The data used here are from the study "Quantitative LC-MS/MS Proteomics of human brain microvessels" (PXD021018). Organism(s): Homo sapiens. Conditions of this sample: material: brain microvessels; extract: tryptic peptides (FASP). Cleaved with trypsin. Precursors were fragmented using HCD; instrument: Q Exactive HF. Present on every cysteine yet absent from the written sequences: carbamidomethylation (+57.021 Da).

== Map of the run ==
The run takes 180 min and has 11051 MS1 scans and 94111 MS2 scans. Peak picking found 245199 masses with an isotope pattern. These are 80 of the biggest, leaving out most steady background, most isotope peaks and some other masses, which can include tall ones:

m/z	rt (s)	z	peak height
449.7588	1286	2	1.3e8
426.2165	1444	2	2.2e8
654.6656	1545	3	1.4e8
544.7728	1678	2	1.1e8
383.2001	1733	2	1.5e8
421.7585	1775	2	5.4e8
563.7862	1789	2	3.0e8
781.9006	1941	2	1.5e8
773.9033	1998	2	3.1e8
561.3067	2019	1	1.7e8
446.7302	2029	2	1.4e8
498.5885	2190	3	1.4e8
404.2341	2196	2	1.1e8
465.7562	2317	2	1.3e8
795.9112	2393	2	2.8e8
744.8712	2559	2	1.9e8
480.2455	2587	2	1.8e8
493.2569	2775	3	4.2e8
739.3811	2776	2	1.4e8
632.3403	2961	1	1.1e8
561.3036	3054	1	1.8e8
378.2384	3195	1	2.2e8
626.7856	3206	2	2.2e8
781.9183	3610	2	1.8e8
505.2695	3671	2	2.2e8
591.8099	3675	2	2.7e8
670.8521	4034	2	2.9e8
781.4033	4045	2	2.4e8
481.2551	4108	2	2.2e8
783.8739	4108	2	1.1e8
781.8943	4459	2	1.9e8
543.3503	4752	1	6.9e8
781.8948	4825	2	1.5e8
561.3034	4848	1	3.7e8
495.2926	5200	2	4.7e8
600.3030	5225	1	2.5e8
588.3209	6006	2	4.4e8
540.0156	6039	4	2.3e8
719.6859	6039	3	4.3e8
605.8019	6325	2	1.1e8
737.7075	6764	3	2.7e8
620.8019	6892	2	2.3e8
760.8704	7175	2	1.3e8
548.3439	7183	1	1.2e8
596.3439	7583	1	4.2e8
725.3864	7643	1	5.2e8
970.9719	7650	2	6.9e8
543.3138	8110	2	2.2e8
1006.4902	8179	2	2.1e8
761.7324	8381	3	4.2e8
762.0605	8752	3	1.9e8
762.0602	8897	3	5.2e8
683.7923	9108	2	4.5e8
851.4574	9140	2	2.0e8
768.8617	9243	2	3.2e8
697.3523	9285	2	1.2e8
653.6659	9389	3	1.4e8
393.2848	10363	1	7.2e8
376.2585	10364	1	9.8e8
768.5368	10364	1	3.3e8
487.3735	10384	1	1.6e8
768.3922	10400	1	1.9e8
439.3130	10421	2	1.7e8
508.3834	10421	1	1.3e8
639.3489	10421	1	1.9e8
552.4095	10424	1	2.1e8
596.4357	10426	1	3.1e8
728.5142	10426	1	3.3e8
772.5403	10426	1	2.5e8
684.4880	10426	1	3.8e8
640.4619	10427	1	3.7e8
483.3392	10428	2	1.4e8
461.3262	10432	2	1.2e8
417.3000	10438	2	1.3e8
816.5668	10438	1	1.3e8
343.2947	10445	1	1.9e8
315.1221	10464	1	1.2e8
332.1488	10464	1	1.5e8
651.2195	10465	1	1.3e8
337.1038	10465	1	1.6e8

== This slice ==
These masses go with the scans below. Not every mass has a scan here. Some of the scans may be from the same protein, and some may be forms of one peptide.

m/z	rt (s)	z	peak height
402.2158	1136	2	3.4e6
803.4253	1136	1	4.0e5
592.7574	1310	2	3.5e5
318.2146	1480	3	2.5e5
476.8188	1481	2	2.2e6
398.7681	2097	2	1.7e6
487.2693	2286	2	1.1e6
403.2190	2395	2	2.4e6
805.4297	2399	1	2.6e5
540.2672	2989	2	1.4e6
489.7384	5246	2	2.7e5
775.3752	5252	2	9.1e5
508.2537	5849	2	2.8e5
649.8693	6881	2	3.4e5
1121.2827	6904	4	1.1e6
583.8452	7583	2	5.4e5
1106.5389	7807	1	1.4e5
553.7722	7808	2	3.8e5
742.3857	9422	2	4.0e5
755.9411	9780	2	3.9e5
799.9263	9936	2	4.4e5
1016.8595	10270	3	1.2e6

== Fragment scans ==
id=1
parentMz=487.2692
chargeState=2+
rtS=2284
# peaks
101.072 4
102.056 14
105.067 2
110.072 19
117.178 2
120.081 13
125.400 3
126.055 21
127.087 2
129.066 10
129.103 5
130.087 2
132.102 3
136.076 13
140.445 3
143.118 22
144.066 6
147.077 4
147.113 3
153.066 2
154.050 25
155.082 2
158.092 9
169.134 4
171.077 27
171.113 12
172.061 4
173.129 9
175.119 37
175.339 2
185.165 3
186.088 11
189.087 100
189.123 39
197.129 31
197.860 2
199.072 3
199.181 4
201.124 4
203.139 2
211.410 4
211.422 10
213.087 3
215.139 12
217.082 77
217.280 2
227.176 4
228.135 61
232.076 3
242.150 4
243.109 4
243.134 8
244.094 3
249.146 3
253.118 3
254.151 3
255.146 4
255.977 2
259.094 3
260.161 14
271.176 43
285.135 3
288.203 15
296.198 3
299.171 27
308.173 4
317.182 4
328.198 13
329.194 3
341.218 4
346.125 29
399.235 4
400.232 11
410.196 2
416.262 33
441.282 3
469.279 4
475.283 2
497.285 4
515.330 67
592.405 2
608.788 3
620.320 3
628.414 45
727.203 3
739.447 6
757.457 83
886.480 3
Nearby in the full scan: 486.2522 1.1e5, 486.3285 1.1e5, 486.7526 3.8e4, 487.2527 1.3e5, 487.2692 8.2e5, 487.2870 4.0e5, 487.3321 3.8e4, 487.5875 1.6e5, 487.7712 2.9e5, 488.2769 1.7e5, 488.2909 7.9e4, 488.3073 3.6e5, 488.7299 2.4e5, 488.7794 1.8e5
Assignment: SEELVQLR (prob. 99%)
Source protein: Kinesin-1 heavy chain (KIF5B, P33176)
Fragment assignments: 101.072 (imm(Q)) | 102.056 (imm(E)) | 158.092 (y1-NH3) | 175.119 (y1) | 189.087 (a2) | 199.072 (b2-H2O) | 215.139 (internal EL-CO) | 217.082 (b2) | 228.135 (internal VQ) | 242.150 (internal QL) | 243.134 (internal EL) | 259.094 (internal EE) | 271.176 (y2-NH3) | 288.203 (y2) | 341.218 (internal LVQ) | 346.125 (b3) | 399.235 (y3-NH3) | 416.262 (y3) | 515.330 (y4) | 628.414 (y5) | 739.447 (y6-H2O) | 757.457 (y6)

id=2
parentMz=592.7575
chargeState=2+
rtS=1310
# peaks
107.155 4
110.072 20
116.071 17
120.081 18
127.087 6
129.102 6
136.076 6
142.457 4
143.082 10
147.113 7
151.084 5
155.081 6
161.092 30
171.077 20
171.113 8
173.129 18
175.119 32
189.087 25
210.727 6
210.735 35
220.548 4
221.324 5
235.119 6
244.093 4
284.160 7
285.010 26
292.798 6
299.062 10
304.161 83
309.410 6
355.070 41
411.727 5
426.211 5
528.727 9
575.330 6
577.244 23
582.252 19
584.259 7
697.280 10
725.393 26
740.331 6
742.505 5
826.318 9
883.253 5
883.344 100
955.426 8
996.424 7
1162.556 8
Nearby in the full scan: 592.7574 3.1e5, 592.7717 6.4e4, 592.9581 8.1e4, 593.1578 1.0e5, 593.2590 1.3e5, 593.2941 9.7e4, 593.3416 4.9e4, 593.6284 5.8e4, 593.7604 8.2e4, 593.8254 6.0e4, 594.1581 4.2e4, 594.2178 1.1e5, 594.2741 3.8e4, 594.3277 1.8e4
Assignment: not identified

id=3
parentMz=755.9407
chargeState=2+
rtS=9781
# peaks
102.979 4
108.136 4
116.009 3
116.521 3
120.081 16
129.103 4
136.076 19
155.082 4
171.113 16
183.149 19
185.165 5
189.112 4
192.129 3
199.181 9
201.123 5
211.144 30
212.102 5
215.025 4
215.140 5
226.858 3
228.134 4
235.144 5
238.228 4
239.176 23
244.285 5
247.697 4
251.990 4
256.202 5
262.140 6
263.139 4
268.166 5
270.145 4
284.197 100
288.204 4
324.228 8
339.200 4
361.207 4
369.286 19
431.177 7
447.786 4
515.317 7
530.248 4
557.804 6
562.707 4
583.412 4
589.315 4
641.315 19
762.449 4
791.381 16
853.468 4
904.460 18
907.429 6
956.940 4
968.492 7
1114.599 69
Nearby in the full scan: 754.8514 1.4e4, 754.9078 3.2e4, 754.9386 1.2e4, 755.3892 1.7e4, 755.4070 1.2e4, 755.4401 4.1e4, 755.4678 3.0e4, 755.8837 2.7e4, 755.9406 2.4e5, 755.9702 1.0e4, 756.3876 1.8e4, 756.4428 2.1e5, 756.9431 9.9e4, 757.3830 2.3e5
Assignment: LGLIPLISDDIVDK (prob. 99%)
Source protein: DNA-directed RNA polymerase II subunit RPB3 (POLR2C, P19387)
Fragment assignments: 129.103 (y1-H2O) | 171.113 (b2) | 183.149 (internal IP-CO) | 201.123 (internal IS) | 211.144 (internal IP) | 256.202 (a3) | 262.140 (y2) | 284.197 (b3) | 324.228 (internal LIP) | 361.207 (y3) | 431.177 (internal ISDD) | 557.804 (y10²⁺) | 589.315 (y5) | 641.315 (internal PLISDD) | 791.381 (y7) | 904.460 (y8) | 1114.599 (y10)

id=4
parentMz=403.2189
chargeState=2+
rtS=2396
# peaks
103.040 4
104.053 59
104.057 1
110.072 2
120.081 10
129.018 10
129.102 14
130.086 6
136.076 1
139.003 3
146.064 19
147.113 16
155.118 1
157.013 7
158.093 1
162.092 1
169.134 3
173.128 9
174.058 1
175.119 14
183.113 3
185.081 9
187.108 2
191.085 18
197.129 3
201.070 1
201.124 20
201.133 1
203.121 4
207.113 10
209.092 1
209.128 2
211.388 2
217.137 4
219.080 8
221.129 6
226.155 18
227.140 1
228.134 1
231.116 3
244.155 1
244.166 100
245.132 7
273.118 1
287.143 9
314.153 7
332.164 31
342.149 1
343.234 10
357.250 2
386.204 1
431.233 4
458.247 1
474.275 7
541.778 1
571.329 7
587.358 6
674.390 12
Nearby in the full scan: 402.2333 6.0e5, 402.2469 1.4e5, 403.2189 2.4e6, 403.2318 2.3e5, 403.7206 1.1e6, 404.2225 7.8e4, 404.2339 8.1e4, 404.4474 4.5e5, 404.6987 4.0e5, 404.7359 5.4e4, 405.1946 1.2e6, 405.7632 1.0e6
Assignment: MSIMVPK (prob. 99%)
Source protein: Glia-derived nexin (SERPINE2, P07093)
Fragment assignments: 104.053 (imm(M)) | 129.102 (y1-H2O) | 130.086 (y1-NH3) | 147.113 (y1) | 169.134 (internal VP-CO) | 173.128 (internal SI-CO) | 183.113 (internal SI-H2O) | 191.085 (a2) | 197.129 (internal VP) | 201.070 (b2-H2O) | 201.124 (internal SI) | 203.121 (internal MV-CO) | 217.137 (internal IM-CO) | 219.080 (b2) | 226.155 (y2-H2O) | 227.140 (y2-NH3) | 231.116 (internal MV) | 244.166 (y2) | 245.132 (internal IM) | 314.153 (b3-H2O) | 332.164 (b3) | 343.234 (y3) | 431.233 (internal SIMV) | 474.275 (y4) | 587.358 (y5) | 674.390 (y6)

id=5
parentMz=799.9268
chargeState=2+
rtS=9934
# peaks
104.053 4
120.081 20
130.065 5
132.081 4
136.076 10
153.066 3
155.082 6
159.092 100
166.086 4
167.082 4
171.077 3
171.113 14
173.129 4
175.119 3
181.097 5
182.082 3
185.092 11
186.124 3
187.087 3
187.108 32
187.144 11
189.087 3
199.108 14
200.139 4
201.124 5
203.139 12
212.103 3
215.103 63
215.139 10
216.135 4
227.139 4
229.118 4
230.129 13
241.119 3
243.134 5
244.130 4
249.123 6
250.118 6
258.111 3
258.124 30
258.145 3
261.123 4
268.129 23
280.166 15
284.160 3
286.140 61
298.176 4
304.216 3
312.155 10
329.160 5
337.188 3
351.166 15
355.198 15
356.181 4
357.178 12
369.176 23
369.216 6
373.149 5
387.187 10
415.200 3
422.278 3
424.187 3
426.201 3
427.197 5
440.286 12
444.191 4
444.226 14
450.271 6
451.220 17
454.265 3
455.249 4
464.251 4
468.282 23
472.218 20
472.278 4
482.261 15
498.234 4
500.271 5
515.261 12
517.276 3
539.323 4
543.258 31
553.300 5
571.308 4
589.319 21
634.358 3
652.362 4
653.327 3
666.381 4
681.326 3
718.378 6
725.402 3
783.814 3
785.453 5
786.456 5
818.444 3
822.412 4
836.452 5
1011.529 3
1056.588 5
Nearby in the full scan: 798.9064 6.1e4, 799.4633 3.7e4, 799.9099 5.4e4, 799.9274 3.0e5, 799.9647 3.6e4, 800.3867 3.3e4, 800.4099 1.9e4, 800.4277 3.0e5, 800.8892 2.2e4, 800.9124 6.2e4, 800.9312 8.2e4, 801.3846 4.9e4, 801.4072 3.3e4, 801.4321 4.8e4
Assignment: DVAWAPSIGLPTSTIA (prob. 50%); something unlisted (prob. 50%)
Source protein: Protein SEC13 homolog (SEC13, P55735), if the peptide is right
Fragment assignments: 159.092 (imm(W)) | 187.108 (a2) | 203.139 (y2) | 215.103 (b2) | 258.145 (a3) | 268.129 (b3-H2O) | 280.166 (internal PSI-H2O) | 286.140 (b3) | 298.176 (internal PSI) | 329.160 (internal AWA) | 355.198 (internal PSIG) | 369.216 (internal APSI) | 387.187 (internal PTST) | 444.226 (a4) | 468.282 (internal PSIGL) | 472.218 (b4) | 500.271 (internal PTSTI) | 515.261 (a5) | 543.258 (b5) | 571.308 (y6-H2O) | 589.319 (y6) | 822.412 (b8-H2O) | 1056.588 (y11)

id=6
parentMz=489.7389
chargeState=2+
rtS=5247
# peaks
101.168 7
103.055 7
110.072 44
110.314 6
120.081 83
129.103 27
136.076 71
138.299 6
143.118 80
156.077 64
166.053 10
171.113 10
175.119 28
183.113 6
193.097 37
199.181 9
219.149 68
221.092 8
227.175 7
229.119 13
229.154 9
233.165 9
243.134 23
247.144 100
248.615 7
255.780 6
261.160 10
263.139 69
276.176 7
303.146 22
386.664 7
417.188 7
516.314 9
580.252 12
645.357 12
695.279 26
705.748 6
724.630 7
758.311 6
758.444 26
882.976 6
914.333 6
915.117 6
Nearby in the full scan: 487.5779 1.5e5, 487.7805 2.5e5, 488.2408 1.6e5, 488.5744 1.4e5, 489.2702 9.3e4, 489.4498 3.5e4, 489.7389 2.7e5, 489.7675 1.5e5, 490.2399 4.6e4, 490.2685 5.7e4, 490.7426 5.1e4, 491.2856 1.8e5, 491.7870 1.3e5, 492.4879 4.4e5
Assignment: GLIDYNFH (prob. 99%)
Source protein: Ras-related GTP-binding protein C (RRAGC, Q9HB90) (or a close relative)
Fragment assignments: 110.072 (imm(H)) | 120.081 (imm(F)) | 136.076 (imm(Y)) | 143.118 (a2) | 156.077 (y1) | 171.113 (b2) | 199.181 (internal LI-CO) | 227.175 (internal LI) | 229.119 (internal ID) | 303.146 (y2) | 417.188 (y3) | 580.252 (y4) | 695.279 (y5)

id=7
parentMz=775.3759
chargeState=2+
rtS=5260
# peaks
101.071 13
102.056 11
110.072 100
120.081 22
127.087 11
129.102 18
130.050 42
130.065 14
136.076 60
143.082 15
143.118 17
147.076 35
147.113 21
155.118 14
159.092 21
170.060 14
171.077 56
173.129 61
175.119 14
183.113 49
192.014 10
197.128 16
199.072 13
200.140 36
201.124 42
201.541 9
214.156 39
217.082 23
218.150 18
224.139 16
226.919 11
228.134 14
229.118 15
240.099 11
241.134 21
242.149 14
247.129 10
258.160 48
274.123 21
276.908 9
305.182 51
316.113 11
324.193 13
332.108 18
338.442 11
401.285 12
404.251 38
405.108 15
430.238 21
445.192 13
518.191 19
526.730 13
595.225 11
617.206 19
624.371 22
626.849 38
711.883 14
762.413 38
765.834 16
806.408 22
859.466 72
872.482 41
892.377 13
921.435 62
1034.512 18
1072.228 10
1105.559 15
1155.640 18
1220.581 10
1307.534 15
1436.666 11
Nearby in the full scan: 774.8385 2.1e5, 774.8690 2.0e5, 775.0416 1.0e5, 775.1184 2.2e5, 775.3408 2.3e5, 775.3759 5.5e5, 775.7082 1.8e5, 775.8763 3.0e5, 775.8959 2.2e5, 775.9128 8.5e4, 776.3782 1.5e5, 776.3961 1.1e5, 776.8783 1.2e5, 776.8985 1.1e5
Assignment: LSEDALDCEIVSAK (prob. 99%)
Source protein: Adenylyl cyclase-associated protein 2 (CAP2, P40123)
Fragment assignments: 102.056 (imm(E)) | 129.102 (y1-H2O) | 147.113 (y1) | 173.129 (a2) | 183.113 (b2-H2O) | 200.140 (y2-H2O) | 201.124 (b2) | 218.150 (y2) | 305.182 (y3) | 316.113 (internal EDA) | 332.108 (internal SED) | 404.251 (y4) | 405.108 (internal DCE) | 445.192 (b4) | 518.191 (internal LDCE) | 806.408 (y7) | 921.435 (y8) | 1034.512 (y9) | 1105.559 (y10) | 1220.581 (y11) | 1436.666 (y13)

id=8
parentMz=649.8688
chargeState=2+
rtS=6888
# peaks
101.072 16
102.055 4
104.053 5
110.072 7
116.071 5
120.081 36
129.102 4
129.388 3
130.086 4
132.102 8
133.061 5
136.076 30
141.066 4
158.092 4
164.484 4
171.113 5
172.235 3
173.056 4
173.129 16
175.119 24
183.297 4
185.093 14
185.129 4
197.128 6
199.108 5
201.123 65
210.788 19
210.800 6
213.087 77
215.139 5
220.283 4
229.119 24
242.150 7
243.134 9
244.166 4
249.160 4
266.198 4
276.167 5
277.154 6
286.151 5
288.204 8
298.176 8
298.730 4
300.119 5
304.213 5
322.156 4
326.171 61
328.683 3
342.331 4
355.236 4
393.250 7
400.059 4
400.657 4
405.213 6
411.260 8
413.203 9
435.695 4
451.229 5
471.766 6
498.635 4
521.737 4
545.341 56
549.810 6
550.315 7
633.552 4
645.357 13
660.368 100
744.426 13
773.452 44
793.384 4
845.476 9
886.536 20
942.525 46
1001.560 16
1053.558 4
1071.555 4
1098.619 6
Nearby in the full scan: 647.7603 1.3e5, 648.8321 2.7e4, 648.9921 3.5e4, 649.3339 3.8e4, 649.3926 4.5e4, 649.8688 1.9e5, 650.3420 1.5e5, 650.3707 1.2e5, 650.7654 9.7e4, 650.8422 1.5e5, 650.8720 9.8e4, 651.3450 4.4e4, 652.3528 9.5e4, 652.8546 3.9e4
Assignment: LSPDLIDGVLTR (prob. 99%)
Source protein: Glia-derived nexin (SERPINE2, P07093)
Fragment assignments: 158.092 (y1-NH3) | 173.129 (a2) | 175.119 (y1) | 201.123 (b2) | 276.167 (y2) | 298.176 (b3) | 300.119 (internal SPD) | 326.171 (internal PDL) | 413.203 (b4) | 545.341 (y5) | 549.810 (y10²⁺) | 550.315 (y10²⁺ M+1) | 660.368 (y6) | 773.452 (y7) | 886.536 (y8) | 1001.560 (y9) | 1098.619 (y10)

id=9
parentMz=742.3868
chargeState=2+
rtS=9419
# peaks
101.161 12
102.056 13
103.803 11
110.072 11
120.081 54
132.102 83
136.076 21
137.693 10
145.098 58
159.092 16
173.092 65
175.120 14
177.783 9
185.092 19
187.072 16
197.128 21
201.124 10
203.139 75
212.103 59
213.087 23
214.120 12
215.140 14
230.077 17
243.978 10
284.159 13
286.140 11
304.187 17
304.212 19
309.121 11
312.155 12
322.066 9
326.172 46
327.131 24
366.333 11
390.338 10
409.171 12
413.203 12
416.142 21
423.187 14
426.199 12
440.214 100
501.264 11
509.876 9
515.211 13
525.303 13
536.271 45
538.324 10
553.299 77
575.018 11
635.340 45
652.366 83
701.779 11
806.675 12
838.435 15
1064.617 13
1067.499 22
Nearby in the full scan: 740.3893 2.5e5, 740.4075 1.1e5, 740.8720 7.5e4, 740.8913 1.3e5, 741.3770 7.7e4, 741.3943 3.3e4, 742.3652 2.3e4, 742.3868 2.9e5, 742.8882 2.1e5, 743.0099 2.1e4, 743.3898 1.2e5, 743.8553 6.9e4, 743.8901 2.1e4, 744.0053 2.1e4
Assignment: NPDILVGENDLTAL (prob. 99%)
Source protein: Unconventional myosin-Va (MYO5A, Q9Y4I1) (or a close relative)
Fragment assignments: 102.056 (imm(E)) | 132.102 (y1) | 145.098 (internal TA-CO) | 173.092 (internal TA) | 185.092 (internal PD-CO) | 187.072 (internal GE) | 197.128 (internal LT-H2O) | 203.139 (y2) | 212.103 (b2) | 213.087 (internal PD) | 215.140 (internal LT) | 230.077 (internal ND) | 286.140 (internal VGE) | 304.187 (y3) | 309.121 (b3-H2O) | 326.172 (internal PDI) | 327.131 (b3) | 416.142 (internal GEND) | 423.187 (b4-NH3) | 440.214 (b4) | 525.303 (a5) | 536.271 (b5-NH3) | 538.324 (internal PDILV) | 553.299 (b5) | 635.340 (b6-NH3) | 652.366 (b6) | 838.435 (b8) | 1067.499 (b10)

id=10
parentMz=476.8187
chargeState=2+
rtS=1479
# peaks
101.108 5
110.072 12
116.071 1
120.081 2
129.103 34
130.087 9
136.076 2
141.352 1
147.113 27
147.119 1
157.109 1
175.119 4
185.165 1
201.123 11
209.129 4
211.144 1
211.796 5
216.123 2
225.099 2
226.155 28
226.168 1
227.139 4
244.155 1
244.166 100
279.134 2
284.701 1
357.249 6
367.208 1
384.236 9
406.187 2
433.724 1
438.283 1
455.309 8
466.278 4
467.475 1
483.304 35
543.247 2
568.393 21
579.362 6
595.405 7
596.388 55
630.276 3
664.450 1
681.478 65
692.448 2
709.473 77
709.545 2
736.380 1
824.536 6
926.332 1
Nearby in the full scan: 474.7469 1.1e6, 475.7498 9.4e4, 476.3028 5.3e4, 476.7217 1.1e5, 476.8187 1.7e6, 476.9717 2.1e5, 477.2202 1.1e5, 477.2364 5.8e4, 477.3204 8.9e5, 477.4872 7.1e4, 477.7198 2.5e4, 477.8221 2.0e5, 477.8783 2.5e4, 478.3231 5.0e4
Assignment: RVQVILPK (prob. 99%)
Source protein: Glia-derived nexin (SERPINE2, P07093)
Fragment assignments: 101.108 (imm(K)) | 129.103 (y1-H2O) | 130.087 (y1-NH3) | 147.113 (y1) | 211.144 (internal LP) | 226.155 (y2-H2O) | 227.139 (y2-NH3) | 244.166 (y2) | 357.249 (y3) | 367.208 (b3-NH3) | 384.236 (b3) | 455.309 (a4) | 466.278 (b4-NH3) | 483.304 (b4) | 568.393 (a5) | 579.362 (b5-NH3) | 596.388 (b5) | 681.478 (a6) | 692.448 (b6-NH3) | 709.473 (b6)

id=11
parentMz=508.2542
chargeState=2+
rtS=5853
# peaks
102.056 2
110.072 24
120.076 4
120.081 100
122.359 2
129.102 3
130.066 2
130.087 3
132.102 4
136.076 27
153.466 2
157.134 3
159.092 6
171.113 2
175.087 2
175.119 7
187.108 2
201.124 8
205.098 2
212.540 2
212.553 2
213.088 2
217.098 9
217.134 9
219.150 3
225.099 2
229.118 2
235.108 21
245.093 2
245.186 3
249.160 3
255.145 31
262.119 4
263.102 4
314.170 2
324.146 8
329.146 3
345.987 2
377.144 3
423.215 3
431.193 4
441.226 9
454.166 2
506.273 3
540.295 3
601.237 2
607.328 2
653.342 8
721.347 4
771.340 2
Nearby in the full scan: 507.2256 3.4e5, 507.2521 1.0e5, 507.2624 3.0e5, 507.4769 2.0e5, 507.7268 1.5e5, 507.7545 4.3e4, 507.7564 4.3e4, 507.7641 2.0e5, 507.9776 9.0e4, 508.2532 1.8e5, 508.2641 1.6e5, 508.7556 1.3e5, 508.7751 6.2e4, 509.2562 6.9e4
Assignment: FNDVVWHV (prob. 98%)
Source protein: Protein SEC13 homolog (SEC13, P55735)
Fragment assignments: 110.072 (imm(H)) | 120.081 (imm(F)) | 159.092 (imm(W)) | 245.093 (b2-NH3) | 255.145 (y2) | 262.119 (b2) | 314.170 (internal DVV) | 324.146 (internal WH) | 329.146 (internal NDV) | 377.144 (b3) | 423.215 (y3-H2O) | 441.226 (y3) | 540.295 (y4)

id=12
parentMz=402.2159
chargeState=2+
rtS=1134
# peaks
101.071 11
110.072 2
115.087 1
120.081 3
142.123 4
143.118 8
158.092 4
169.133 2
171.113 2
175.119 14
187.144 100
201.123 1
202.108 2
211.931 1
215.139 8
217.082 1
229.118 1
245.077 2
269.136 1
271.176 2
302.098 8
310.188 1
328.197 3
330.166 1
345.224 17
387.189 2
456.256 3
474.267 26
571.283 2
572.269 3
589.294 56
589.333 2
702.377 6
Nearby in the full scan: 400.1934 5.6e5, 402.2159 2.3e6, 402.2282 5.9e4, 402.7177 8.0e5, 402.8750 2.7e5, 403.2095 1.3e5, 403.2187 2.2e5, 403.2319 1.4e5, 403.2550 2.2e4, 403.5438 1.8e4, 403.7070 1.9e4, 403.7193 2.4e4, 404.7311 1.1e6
Assignment: LTDEGLR (prob. 85%); TLDEGLR (prob. 5%)
Source protein: F-box/LRR-repeat protein 7 (FBXL7, Q9UJT9)
Fragment assignments, taking the likeliest candidate: 143.118 (internal GL-CO) | 158.092 (y1-NH3) | 171.113 (internal GL) | 175.119 (y1) | 187.144 (a2) | 215.139 (b2) | 217.082 (internal TD) | 245.077 (internal DE) | 271.176 (y2-NH3) | 302.098 (internal DEG) | 328.197 (y3-NH3) | 330.166 (b3) | 345.224 (y3) | 456.256 (y4-H2O) | 474.267 (y4) | 571.283 (y5-H2O) | 572.269 (y5-NH3) | 589.294 (y5)

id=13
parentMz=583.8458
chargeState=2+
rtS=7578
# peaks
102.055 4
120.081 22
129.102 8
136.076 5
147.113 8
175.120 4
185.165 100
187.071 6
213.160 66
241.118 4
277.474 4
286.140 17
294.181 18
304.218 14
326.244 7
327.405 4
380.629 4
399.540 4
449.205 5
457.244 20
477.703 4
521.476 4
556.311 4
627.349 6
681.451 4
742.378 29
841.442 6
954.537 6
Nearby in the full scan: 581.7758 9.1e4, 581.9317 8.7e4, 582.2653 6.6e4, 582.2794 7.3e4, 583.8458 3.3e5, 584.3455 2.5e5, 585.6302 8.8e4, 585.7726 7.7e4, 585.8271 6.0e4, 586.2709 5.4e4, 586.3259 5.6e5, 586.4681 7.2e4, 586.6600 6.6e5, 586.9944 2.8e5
Assignment: LVLVN(deam)AVYFK (prob. 99%)
Source protein: Glia-derived nexin (SERPINE2, P07093) (or a close relative)
Fragment assignments: 120.081 (imm(F)) | 129.102 (y1-H2O) | 136.076 (imm(Y)) | 147.113 (y1) | 185.165 (a2) | 187.071 (internal N(deam)A) | 213.160 (b2) | 286.140 (internal VN(deam)A) | 294.181 (y2) | 326.244 (b3) | 449.205 (internal N(deam)AVY) | 457.244 (y3) | 556.311 (y4) | 627.349 (y5) | 742.378 (y6) | 841.442 (y7) | 954.537 (y8)

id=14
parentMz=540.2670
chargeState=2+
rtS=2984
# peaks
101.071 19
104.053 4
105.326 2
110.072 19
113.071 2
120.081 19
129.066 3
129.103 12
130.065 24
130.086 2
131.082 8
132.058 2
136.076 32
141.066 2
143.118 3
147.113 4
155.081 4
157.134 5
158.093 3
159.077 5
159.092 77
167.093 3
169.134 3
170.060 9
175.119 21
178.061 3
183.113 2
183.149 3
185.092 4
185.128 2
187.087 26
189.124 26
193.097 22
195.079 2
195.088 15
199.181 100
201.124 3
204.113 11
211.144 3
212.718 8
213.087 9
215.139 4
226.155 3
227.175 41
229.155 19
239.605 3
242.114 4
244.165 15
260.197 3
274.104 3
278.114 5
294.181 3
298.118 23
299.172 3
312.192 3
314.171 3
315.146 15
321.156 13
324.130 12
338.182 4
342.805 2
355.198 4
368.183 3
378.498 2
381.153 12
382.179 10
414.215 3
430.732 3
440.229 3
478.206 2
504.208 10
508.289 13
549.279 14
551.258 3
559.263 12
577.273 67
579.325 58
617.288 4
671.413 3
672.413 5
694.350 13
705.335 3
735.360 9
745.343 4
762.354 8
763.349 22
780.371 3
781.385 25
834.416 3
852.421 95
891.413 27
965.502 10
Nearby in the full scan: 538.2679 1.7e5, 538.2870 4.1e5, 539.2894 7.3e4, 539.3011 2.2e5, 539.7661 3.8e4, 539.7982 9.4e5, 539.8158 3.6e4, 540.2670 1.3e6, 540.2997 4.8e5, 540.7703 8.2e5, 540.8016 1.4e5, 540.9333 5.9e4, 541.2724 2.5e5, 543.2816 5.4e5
Assignment: GHEGPVWQVA (prob. 99%)
Source protein: Protein SEC13 homolog (SEC13, P55735)
Fragment assignments: 101.071 (imm(Q)) | 110.072 (imm(H)) | 159.092 (imm(W)) | 167.093 (a2) | 189.124 (y2) | 195.088 (b2) | 239.605 (b5²⁺) | 299.172 (y3-H2O) | 324.130 (b3) | 381.153 (b4) | 382.179 (b7²⁺) | 414.215 (internal VWQ) | 440.229 (internal GPVW) | 478.206 (b5) | 549.279 (a6) | 559.263 (b6-H2O) | 577.273 (b6) | 735.360 (a7) | 745.343 (b7-H2O) | 763.349 (b7) | 891.413 (b8)

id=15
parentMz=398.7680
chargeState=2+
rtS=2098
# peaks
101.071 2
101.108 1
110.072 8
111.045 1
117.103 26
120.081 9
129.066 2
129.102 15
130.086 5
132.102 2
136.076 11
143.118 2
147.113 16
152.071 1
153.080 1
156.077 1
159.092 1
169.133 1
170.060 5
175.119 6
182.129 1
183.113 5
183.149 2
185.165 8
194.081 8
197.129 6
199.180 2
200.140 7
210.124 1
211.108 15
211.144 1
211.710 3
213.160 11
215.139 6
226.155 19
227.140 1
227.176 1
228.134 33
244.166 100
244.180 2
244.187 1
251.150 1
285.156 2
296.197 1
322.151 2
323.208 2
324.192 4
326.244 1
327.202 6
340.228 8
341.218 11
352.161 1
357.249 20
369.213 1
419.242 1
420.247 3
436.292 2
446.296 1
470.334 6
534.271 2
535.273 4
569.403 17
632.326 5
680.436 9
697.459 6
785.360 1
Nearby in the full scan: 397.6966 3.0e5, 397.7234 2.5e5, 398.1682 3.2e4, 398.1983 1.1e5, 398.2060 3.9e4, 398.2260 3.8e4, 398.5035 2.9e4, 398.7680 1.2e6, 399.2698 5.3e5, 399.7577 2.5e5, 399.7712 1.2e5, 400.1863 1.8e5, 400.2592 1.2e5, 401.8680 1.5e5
Relative to scan 10, the neutral mass is about 156.10 Da lighter. Shared peaks include that scan's y1, y2 and y3. Shifted by that mass: that scan's b3 to 228.134 (b2 here), b4 to 327.202 (b3 here).
Assignment: VQVILPK (prob. 99%)
Source protein: Glia-derived nexin (SERPINE2, P07093)
Fragment assignments: 101.071 (imm(Q)) | 101.108 (imm(K)) | 129.102 (y1-H2O) | 130.086 (y1-NH3) | 147.113 (y1) | 183.149 (internal LP-CO) | 185.165 (internal VI-CO) | 199.180 (internal IL-CO) | 200.140 (a2) | 210.124 (b2-H2O) | 211.108 (b2-NH3) | 211.144 (internal LP) | 213.160 (internal VI) | 226.155 (y2-H2O) | 227.140 (y2-NH3) | 227.176 (internal IL) | 228.134 (b2) | 244.166 (y2) | 326.244 (internal VIL) | 327.202 (b3) | 341.218 (internal QVI) | 357.249 (y3) | 470.334 (y4) | 569.403 (y5) | 680.436 (y6-NH3) | 697.459 (y6)

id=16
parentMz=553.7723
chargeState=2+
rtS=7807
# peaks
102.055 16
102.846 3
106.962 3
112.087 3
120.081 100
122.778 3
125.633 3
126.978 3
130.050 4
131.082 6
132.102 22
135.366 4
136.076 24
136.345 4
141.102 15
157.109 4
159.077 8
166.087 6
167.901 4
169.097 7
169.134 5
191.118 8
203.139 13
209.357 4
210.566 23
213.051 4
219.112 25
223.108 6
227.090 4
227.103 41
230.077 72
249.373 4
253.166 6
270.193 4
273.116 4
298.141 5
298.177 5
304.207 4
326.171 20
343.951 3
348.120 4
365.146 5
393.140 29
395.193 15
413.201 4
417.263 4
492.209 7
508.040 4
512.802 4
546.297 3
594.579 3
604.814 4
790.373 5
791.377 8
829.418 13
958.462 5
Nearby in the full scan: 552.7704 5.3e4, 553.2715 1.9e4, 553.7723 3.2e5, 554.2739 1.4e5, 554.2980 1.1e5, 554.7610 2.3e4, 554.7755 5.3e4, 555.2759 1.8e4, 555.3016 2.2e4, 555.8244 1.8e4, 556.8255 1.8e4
Assignment: DNYVPEVSAL (prob. 98%)
Source protein: Small ribosomal subunit protein eS17 (RPS17, P08708)
Fragment assignments: 102.055 (imm(E)) | 132.102 (y1) | 136.076 (imm(Y)) | 203.139 (y2) | 213.051 (b2-NH3) | 230.077 (b2) | 326.171 (internal VPE) | 365.146 (a3) | 393.140 (b3) | 413.201 (internal PEVS) | 492.209 (b4)

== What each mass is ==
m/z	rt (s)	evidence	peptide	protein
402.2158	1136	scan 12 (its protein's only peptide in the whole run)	LTDEGLR	FBXL7 (rests on one peptide)
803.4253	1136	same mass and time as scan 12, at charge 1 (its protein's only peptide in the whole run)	LTDEGLR	FBXL7 (rests on one peptide)
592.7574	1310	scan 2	unknown	-
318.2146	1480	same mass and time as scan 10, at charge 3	RVQVILPK	SERPINE2
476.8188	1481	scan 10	RVQVILPK	SERPINE2
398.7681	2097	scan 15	VQVILPK	SERPINE2
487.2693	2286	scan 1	SEELVQLR	KIF5B
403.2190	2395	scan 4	MSIMVPK	SERPINE2
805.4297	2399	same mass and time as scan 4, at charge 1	MSIMVPK	SERPINE2
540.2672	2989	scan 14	GHEGPVWQVA	SEC13
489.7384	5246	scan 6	GLIDYNFH	RRAGC (or a close relative)
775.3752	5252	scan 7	LSEDALDCEIVSAK	CAP2
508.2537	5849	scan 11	FNDVVWHV	SEC13
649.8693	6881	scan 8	LSPDLIDGVLTR	SERPINE2
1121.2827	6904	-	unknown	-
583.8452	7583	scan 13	LVLVN(deam)AVYFK	SERPINE2 (or a close relative)
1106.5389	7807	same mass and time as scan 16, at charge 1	DNYVPEVSAL	RPS17
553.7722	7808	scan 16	DNYVPEVSAL	RPS17
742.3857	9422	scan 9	NPDILVGENDLTAL	MYO5A (or a close relative)
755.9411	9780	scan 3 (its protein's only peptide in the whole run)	LGLIPLISDDIVDK	POLR2C (rests on one peptide)
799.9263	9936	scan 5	DVAWAPSIGLPTSTIA (uncertain)	SEC13, if the peptide is right
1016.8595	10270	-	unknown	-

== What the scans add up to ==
- Scans 4, 8, 10, 13 and 15: 5 peptides of Glia-derived nexin (SERPINE2, P07093). These scans cover residues 169-190 and 281-295 of its 398 residues. 1 of the peptides could also come from a close relative.
- Scans 11 and 14: 2 peptides of Protein SEC13 homolog (SEC13, P55735). These scans cover residues 55-64 and 261-268 of its 322 residues. Scan 5 may belong here too.